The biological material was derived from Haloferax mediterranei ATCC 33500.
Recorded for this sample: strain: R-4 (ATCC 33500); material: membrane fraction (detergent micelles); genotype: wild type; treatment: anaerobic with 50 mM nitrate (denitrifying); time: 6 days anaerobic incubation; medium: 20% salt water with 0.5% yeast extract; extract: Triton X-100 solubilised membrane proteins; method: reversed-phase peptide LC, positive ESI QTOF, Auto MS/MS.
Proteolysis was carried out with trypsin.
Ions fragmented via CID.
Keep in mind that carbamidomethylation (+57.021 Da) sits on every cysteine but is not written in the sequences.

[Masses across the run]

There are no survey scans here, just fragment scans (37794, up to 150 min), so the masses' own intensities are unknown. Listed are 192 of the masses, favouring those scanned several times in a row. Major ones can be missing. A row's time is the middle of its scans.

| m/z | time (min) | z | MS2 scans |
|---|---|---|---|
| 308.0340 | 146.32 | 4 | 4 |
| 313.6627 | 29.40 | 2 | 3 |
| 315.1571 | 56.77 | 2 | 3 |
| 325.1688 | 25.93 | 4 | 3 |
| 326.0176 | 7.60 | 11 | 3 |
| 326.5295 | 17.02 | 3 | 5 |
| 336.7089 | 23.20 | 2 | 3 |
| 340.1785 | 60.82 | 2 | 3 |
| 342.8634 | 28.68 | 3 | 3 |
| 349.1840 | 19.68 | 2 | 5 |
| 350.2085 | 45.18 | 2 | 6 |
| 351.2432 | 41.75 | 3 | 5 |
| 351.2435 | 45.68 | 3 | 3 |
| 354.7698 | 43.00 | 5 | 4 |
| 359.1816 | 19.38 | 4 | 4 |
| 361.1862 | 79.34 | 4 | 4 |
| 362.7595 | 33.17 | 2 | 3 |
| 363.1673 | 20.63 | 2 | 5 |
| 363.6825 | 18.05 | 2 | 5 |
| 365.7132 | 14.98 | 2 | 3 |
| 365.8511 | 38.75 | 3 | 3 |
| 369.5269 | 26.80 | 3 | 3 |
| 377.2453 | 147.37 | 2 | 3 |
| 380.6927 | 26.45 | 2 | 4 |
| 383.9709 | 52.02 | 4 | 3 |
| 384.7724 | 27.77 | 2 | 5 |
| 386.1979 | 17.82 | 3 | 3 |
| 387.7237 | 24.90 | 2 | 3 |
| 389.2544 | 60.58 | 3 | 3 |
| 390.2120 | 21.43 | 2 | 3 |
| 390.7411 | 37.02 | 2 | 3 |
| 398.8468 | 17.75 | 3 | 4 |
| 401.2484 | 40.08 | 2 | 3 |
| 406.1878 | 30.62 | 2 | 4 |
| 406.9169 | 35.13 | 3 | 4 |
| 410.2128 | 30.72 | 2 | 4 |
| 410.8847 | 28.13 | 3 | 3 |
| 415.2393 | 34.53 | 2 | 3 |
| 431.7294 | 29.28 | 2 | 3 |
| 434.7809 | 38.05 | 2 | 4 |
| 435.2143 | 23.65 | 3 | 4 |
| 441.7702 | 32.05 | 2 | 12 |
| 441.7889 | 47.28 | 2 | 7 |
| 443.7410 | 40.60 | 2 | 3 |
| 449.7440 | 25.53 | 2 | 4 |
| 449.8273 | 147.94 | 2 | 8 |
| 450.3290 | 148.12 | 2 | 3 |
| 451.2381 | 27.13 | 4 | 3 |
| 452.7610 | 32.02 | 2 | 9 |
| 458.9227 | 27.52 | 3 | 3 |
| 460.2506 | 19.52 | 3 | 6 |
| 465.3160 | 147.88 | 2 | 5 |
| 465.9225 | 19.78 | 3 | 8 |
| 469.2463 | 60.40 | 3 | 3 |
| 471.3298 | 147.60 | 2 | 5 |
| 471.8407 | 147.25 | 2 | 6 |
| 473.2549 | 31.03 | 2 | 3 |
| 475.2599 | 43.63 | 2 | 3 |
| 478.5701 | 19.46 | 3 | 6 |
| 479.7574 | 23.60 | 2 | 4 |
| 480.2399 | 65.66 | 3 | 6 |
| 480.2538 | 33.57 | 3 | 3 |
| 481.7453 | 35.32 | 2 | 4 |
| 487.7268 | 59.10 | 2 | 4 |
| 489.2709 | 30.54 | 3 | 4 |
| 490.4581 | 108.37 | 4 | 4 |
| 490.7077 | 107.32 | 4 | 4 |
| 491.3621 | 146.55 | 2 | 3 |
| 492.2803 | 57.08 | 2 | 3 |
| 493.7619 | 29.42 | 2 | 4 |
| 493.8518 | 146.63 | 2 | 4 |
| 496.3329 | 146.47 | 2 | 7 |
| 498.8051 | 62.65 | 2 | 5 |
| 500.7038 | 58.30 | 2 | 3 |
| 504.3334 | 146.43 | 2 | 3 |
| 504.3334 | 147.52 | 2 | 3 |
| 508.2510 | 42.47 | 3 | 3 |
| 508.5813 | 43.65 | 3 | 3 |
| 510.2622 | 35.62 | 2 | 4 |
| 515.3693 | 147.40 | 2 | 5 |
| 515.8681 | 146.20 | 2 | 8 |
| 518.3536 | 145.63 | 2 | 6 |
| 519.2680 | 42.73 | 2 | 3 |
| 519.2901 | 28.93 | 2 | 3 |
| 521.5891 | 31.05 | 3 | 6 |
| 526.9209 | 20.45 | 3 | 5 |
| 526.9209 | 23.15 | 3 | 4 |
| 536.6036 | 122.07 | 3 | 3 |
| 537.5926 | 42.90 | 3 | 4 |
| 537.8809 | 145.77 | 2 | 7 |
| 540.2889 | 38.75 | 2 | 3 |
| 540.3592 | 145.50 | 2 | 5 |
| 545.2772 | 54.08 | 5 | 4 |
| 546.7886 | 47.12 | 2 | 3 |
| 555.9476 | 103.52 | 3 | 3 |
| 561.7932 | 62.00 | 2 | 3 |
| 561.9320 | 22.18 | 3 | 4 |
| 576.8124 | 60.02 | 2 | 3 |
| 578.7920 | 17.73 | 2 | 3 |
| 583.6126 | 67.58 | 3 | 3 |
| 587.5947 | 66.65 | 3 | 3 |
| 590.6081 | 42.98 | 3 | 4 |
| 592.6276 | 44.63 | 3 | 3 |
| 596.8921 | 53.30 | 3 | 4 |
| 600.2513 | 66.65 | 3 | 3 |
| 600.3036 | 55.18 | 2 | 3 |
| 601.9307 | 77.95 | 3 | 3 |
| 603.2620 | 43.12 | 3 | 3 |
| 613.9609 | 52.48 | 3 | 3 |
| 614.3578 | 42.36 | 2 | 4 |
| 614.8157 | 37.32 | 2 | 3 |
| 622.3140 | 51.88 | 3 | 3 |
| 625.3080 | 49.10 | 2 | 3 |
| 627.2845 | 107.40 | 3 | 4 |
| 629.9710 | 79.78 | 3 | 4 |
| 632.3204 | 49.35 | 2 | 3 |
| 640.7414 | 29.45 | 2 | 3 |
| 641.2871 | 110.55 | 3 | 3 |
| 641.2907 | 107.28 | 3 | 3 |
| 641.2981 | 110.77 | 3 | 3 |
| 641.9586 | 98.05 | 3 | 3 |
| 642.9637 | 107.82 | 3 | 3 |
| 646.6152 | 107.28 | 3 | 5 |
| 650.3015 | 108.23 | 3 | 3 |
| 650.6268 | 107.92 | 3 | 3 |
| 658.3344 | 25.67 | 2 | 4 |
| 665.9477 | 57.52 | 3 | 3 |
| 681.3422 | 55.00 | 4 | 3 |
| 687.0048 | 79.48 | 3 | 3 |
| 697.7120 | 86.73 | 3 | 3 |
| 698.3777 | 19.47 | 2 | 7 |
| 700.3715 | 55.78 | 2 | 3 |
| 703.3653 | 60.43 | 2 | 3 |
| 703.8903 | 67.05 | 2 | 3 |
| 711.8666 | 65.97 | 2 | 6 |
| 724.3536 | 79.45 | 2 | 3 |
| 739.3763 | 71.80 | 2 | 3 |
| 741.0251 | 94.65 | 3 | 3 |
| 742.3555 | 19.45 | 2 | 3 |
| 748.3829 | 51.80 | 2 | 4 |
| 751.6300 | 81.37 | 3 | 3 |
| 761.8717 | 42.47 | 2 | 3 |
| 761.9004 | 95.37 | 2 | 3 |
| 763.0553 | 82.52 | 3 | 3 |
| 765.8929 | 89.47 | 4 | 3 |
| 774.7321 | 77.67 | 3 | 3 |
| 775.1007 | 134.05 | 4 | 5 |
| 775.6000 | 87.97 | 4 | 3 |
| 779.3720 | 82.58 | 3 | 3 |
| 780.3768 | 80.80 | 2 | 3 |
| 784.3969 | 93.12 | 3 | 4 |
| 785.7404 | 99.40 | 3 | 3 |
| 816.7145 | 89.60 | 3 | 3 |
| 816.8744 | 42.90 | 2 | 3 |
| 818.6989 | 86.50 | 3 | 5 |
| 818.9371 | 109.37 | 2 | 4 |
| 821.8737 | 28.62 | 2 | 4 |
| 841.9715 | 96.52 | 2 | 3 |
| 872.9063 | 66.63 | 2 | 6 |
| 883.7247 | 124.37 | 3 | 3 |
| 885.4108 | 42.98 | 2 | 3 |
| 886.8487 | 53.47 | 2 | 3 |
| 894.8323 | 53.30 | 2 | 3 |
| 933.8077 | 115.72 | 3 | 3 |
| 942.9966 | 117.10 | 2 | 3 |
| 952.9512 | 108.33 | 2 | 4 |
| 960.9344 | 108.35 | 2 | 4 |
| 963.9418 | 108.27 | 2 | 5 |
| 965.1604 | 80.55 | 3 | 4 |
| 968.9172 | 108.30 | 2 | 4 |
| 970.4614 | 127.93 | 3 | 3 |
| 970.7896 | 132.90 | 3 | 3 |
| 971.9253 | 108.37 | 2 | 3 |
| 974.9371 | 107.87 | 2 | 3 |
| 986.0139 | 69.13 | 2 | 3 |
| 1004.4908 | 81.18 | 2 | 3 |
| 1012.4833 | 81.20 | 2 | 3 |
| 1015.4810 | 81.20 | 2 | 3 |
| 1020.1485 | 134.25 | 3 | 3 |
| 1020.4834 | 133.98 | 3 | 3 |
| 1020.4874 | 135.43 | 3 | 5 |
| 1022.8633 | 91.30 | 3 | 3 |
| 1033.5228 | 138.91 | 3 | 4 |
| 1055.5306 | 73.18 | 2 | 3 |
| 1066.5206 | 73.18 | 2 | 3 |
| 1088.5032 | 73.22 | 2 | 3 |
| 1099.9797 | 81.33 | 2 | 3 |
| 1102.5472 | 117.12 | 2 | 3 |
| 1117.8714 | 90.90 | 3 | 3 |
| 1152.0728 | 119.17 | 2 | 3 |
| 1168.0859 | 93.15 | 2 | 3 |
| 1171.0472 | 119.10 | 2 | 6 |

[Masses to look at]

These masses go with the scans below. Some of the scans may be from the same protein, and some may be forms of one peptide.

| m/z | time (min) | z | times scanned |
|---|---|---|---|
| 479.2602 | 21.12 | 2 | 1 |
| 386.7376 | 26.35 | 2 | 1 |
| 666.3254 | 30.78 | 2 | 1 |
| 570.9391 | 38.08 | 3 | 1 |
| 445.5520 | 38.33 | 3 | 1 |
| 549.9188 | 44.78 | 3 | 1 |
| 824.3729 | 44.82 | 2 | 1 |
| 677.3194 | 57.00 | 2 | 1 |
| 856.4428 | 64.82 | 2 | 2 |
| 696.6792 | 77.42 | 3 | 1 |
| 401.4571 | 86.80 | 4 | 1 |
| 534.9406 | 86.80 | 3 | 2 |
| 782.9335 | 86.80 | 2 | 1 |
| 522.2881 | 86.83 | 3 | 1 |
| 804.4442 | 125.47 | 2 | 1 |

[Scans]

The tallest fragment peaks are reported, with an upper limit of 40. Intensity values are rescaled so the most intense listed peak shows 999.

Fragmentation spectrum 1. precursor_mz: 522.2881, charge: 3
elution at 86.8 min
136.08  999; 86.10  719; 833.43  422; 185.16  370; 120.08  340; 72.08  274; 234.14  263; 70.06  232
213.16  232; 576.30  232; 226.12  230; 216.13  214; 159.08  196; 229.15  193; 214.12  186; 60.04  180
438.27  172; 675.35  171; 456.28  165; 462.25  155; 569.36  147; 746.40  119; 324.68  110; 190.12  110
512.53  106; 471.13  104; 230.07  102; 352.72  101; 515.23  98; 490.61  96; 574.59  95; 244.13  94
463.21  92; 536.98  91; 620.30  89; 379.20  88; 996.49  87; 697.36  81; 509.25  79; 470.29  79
Interpretation: LVGSVLYSAVNDLSK, probable, 90%
From: ABC transporter substrate-binding protein (livK, I3R5L9)
Fragment annotation:
* 234.14 = y2
* 462.25 = y4
* 576.30 = y5
* 675.35 = y6
* 746.40 = y7
* 833.43 = y8
* 996.49 = y9
* 213.16 = b2
* 456.28 = b5
* 569.36 = b6
* 216.13 = y2-H2O
* 438.27 = b5-H2O
* 185.16 = a2
* 159.08 = internal SA
* 226.12 = internal VGS-H2O
* 244.13 = internal VGS
* 60.04 = immonium S
* 72.08 = immonium V
* 86.10 = immonium L/I
* 136.08 = immonium Y

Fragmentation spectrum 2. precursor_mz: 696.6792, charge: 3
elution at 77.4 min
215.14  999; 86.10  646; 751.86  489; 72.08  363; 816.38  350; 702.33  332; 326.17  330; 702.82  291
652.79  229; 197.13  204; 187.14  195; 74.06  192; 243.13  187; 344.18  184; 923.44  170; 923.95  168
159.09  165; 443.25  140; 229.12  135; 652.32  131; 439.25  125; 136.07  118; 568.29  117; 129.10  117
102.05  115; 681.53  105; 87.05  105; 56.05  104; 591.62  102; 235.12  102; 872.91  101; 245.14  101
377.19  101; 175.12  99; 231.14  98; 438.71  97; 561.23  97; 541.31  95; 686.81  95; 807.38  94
Interpretation: EITLEVVEEADAHVENYK, probable, 90%
From: ABC transporter substrate-binding protein (livK, I3R5L9)
Fragment annotation:
* 74.06 = y1²⁺
* 652.32 = y5
* 652.79 = y11²⁺
* 702.33 = y12²⁺
* 751.86 = y13²⁺
* 816.38 = y14²⁺
* 872.91 = y15²⁺
* 923.44 = y16²⁺
* 243.13 = b2
* 344.18 = b3
* 129.10 = y1-H2O
* 807.38 = y14-H2O²⁺
* 326.17 = b3-H2O
* 439.25 = b4-H2O
* 568.29 = b5-H2O
* 102.05 = a1
* 215.14 = a2
* 229.12 = internal EV
* 443.25 = internal TLEV
* 72.08 = immonium V
* 86.10 = immonium L/I
* 136.07 = immonium Y

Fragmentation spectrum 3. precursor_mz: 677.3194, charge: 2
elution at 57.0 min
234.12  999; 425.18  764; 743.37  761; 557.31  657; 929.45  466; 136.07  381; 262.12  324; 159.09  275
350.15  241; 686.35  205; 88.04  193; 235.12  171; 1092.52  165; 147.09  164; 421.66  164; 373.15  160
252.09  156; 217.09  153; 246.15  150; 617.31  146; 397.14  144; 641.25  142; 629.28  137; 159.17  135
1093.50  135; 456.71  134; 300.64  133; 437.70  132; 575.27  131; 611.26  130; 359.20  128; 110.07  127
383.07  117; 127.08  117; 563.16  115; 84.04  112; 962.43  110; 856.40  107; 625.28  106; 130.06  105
Interpretation: NFYWGEPTPSR, confident, 99%
From: ABC transporter substrate-binding protein (livK, I3R5L9)
Fragment annotation:
* 359.20 = y3
* 557.31 = y5
* 686.35 = y6
* 743.37 = y7
* 929.45 = y8
* 1092.52 = y9
* 262.12 = b2
* 425.18 = b3
* 611.26 = b4
* 456.71 = y8-NH3²⁺
* 234.12 = a2
* 350.15 = internal YW
* 373.15 = internal WGE
* 136.07 = immonium Y

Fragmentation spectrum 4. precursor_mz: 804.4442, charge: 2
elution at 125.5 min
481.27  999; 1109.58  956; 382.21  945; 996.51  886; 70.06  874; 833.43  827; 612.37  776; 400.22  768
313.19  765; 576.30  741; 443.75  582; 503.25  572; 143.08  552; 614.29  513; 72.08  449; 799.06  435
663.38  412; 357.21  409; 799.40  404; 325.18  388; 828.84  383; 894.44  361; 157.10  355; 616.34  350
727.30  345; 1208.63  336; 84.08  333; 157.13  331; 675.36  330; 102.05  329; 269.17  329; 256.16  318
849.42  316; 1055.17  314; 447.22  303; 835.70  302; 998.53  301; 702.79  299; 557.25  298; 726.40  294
Relative to scan 1, the neutral mass is about 43.03 Da heavier. Recurring here: that scan's y5, y6, y8 and y9.
Interpretation: [+43.0058]-LVGSVLYSAVNDLSK, probable, 90%
From: ABC transporter substrate-binding protein (livK, I3R5L9)
Fragment annotation:
* 576.30 = y5
* 675.36 = y6
* 833.43 = y8
* 996.51 = y9
* 1109.58 = y10
* 1208.63 = y11
* 726.40 = y14²⁺
* 157.10 = b1
* 313.19 = b3
* 400.22 = b4
* 612.37 = b6
* 382.21 = b4-H2O
* 481.27 = b5-H2O
* 357.21 = internal GSVL
* 72.08 = immonium V

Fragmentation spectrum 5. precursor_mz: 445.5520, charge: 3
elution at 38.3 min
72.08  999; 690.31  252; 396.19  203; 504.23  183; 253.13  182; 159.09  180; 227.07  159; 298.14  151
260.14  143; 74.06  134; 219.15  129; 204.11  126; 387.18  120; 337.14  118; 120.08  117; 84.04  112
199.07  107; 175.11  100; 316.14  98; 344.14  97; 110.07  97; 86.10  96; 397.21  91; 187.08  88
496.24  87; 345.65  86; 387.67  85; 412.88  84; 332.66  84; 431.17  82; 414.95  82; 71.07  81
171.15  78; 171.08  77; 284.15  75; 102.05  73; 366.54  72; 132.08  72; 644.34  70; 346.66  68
Interpretation: not identified

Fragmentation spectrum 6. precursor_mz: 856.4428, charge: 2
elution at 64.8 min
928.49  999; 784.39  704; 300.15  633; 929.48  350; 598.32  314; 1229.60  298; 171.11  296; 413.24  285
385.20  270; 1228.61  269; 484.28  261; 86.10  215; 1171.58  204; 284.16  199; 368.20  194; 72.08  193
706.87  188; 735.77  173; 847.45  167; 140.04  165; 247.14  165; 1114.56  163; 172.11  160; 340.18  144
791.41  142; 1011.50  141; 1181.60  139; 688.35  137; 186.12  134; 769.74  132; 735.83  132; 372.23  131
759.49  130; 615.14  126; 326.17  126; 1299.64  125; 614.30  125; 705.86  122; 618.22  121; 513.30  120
Interpretation: AVELAGGWPSQEQIAR, probable, 90%
From: ABC transporter substrate-binding protein (livK, I3R5L9)
Fragment annotation:
* 928.49 = y8
* 1114.56 = y9
* 1171.58 = y10
* 1228.61 = y11
* 1299.64 = y12
* 706.87 = y13²⁺
* 171.11 = b2
* 300.15 = b3
* 413.24 = b4
* 484.28 = b5
* 598.32 = b7
* 784.39 = b8
* 847.45 = parent-H2O²⁺
* 72.08 = immonium V
* 86.10 = immonium L/I

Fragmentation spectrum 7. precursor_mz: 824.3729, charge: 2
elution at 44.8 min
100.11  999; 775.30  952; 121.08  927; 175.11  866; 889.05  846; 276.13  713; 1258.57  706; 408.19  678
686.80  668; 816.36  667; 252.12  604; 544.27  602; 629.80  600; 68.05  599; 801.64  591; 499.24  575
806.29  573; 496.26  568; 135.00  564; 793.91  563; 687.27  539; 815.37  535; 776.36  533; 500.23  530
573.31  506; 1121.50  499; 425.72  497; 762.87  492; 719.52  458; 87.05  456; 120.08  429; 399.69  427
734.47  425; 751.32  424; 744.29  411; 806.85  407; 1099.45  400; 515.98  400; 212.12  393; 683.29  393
Interpretation: FQNHDVMECVAAAR, possible, 60%; or something else, possible, 40%
From: ABC transporter substrate-binding protein (livK, I3R5L9), if the peptide is right
Fragment annotation:
* 1121.50 = y10
* 1258.57 = y11
* 686.80 = y12²⁺
* 276.13 = b2
* 815.37 = parent-H2O²⁺
* 120.08 = immonium F

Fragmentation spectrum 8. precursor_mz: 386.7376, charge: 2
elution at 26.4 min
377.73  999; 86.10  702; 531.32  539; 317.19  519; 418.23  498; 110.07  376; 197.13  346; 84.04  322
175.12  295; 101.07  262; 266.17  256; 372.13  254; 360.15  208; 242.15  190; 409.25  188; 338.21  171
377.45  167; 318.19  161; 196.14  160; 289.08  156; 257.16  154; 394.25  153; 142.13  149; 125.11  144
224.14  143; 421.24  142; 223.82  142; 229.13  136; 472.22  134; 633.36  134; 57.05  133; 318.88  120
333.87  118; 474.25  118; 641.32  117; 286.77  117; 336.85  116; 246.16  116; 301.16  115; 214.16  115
Interpretation: QLLTAAR, confident, 99%
From: ABC transporter substrate-binding protein (livK, I3R5L9)
Fragment annotation:
* 175.12 = y1
* 246.16 = y2
* 317.19 = y3
* 418.23 = y4
* 531.32 = y5
* 266.17 = y5²⁺
* 242.15 = b2
* 229.13 = y2-NH3
* 257.16 = y5-H2O²⁺
* 224.14 = b2-H2O
* 338.21 = b3-NH3
* 101.07 = a1
* 214.16 = a2
* 377.73 = parent-H2O²⁺
* 84.04 = immonium Q-NH3
* 86.10 = immonium L/I

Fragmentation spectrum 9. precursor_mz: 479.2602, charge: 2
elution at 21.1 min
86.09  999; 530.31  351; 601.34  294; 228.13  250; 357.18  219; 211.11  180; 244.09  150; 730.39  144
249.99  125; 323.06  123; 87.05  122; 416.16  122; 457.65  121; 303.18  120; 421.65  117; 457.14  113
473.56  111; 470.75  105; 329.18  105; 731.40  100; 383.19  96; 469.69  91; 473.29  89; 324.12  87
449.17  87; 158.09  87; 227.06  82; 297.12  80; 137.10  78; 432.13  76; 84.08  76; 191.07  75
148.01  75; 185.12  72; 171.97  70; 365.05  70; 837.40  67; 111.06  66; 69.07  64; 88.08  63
Interpretation: INEAGGIAGR, confident, 99%
From: ABC transporter substrate-binding protein (livK, I3R5L9)
Fragment annotation:
* 303.18 = y3
* 473.29 = y5
* 530.31 = y6
* 601.34 = y7
* 730.39 = y8
* 228.13 = b2
* 357.18 = b3
* 158.09 = y1-NH3
* 211.11 = b2-NH3
* 329.18 = a3
* 470.75 = parent-NH3²⁺
* 244.09 = internal NE
* 86.09 = immonium L/I

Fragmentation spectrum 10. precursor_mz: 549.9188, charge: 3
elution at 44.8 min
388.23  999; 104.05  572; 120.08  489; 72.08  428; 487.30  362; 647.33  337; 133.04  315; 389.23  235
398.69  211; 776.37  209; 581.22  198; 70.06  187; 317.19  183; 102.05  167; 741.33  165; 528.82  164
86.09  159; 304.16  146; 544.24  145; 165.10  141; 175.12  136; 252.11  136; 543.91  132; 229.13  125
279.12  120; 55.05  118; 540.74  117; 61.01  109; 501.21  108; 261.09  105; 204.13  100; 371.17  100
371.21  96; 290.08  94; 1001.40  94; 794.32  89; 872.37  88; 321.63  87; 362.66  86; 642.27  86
Interpretation: FQNHDVMECVAAAR, confident, 99%
From: ABC transporter substrate-binding protein (livK, I3R5L9)
Fragment annotation:
* 175.12 = y1
* 317.19 = y3
* 388.23 = y4
* 487.30 = y5
* 647.33 = y6
* 776.37 = y7
* 642.27 = b5
* 321.63 = b5²⁺
* 741.33 = b6
* 371.17 = b6²⁺
* 872.37 = b7
* 1001.40 = b8
* 501.21 = b8²⁺
* 581.22 = b9²⁺
* 229.13 = y2-NH3
* 371.21 = y4-NH3
* 362.66 = b6-NH3²⁺
* 543.91 = parent-H2O³⁺
* 544.24 = parent-NH3³⁺
* 252.11 = internal NH
* 261.09 = internal ME
* 72.08 = immonium V
* 102.05 = immonium E
* 104.05 = immonium M
* 120.08 = immonium F
* 133.04 = immonium C(cam)

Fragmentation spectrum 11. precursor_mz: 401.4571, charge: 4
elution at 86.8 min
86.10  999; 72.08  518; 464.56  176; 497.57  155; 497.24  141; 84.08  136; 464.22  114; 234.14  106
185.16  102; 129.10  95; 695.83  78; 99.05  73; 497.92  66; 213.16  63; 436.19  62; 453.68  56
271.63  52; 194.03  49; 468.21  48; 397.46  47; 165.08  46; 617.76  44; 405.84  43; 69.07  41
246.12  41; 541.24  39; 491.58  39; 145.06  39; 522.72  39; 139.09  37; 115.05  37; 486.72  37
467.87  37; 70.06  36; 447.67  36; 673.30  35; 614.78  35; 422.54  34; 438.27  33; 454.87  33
Interpretation: no confident match

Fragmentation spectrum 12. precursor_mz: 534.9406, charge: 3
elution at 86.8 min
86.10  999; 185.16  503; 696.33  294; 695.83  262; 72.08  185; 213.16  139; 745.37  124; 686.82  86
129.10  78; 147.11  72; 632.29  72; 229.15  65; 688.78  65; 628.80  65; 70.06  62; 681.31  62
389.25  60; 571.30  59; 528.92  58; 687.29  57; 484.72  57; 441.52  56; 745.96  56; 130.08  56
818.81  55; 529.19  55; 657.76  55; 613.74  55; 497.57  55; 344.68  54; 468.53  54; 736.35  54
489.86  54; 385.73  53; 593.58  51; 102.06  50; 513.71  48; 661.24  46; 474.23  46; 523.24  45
Interpretation: not identified

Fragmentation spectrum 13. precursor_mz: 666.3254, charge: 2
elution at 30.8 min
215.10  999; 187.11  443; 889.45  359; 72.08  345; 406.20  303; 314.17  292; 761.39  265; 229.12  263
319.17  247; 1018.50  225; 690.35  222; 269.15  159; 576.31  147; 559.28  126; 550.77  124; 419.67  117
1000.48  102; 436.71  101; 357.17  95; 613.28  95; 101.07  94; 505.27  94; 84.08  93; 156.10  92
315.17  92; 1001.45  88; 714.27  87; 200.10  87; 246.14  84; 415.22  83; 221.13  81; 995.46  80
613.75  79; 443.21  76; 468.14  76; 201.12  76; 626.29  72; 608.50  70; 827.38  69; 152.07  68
Interpretation: DVVEQANAVSGSR, probable, 90%
From: ABC transporter substrate-binding protein (livK, I3R5L9)
Fragment annotation:
* 319.17 = y3
* 406.20 = y4
* 505.27 = y5
* 576.31 = y6
* 690.35 = y7
* 761.39 = y8
* 889.45 = y9
* 1018.50 = y10
* 559.28 = y11²⁺
* 215.10 = b2
* 314.17 = b3
* 443.21 = b4
* 827.38 = b8
* 436.71 = y9-NH3²⁺
* 1000.48 = y10-H2O
* 1001.45 = y10-NH3
* 550.77 = y11-NH3²⁺
* 187.11 = a2
* 229.12 = internal VE
* 72.08 = immonium V

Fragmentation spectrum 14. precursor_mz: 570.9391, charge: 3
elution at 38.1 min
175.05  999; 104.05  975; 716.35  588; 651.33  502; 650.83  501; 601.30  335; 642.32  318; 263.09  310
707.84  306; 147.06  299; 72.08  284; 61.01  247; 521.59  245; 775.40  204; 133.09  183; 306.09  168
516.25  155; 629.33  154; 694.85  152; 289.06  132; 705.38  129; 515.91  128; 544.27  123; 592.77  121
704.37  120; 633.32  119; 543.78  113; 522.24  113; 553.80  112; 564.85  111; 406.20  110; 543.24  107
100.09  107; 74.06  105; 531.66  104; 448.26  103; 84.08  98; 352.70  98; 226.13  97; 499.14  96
Interpretation: no peptide assigned

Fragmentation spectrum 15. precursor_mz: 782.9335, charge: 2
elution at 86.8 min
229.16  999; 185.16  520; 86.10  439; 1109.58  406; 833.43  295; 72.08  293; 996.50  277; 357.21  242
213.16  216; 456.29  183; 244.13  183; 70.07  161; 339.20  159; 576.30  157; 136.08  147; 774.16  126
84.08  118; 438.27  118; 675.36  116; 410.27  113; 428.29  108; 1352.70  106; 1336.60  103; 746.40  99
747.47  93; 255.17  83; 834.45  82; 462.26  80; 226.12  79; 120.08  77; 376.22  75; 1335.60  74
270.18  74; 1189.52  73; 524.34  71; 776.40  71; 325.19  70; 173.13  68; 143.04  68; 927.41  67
Same neutral mass as scan 1, in a different charge state and at about the same time. Recurring here: that scan's b2, b5, y4, y5, y6, y7, y8 and y9.
Interpretation: LVGSVLYSAVNDLSK, confident, 99%
From: ABC transporter substrate-binding protein (livK, I3R5L9)
Fragment annotation:
* 462.26 = y4
* 576.30 = y5
* 675.36 = y6
* 746.40 = y7
* 833.43 = y8
* 996.50 = y9
* 1109.58 = y10
* 1352.70 = y13
* 213.16 = b2
* 270.18 = b3
* 357.21 = b4
* 456.29 = b5
* 339.20 = b4-H2O
* 438.27 = b5-H2O
* 185.16 = a2
* 428.29 = a5
* 226.12 = internal VGS-H2O
* 244.13 = internal VGS
* 72.08 = immonium V
* 84.08 = immonium K-NH3
* 86.10 = immonium L/I
* 136.08 = immonium Y

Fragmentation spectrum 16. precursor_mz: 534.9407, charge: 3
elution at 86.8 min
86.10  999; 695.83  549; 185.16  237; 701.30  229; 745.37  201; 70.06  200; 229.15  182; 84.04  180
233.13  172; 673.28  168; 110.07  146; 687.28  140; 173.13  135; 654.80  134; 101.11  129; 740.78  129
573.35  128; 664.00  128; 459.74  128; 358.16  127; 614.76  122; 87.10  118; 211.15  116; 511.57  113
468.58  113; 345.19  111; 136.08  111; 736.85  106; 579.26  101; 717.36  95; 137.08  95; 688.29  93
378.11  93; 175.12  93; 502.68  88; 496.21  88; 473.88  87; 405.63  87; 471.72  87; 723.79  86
Interpretation: LVGSVLYSAVNDLSK + a calcium ion in place of two protons (+37.947 Da) (site open), unlikely, 20%; or GGRDGLEGFAVTGPNR, unlikely, 5%; or something else, likely, 75%
From: ABC transporter substrate-binding protein (livK, I3R5L9), if the peptide is right
Fragment annotation under the best match:
* 695.83 = y13²⁺
* 745.37 = y14²⁺
* 736.85 = y14-NH3²⁺
* 185.16 = a2
* 86.10 = immonium L/I
* 101.11 = immonium K
* 136.08 = immonium Y
* 87.10 = immonium L/I isotope

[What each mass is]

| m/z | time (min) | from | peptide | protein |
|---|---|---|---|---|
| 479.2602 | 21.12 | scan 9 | INEAGGIAGR | livK |
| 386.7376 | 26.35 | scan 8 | QLLTAAR | livK |
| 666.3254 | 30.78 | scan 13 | DVVEQANAVSGSR | livK |
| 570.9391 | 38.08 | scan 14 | not assigned | - |
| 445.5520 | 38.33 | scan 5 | not assigned | - |
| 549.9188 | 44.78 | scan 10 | FQNHDVMECVAAAR | livK |
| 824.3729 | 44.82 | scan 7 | FQNHDVMECVAAAR (uncertain) | livK, if the peptide is right |
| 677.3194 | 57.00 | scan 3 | NFYWGEPTPSR | livK |
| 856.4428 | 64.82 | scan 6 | AVELAGGWPSQEQIAR | livK |
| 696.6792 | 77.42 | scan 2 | EITLEVVEEADAHVENYK | livK |
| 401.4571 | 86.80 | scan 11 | not assigned | - |
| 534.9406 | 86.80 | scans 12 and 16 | LVGSVLYSAVNDLSK plus a calcium ion in place of two protons (+37.947 Da), site not determined (only a guess) | livK, if the peptide is right |
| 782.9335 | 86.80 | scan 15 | LVGSVLYSAVNDLSK | livK |
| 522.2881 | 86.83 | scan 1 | LVGSVLYSAVNDLSK | livK |
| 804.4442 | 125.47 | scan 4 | [+43.0058]-LVGSVLYSAVNDLSK | livK |

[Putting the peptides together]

- Scans 1, 2, 3, 4, 6, 8, 9, 10, 13 and 15: 8 peptides of ABC transporter substrate-binding protein (livK, I3R5L9). These scans cover residues 70-97, 154-167, 265-303, 309-315 and 343-358 of its 426 residues. Scans 7 and 16 may belong here too.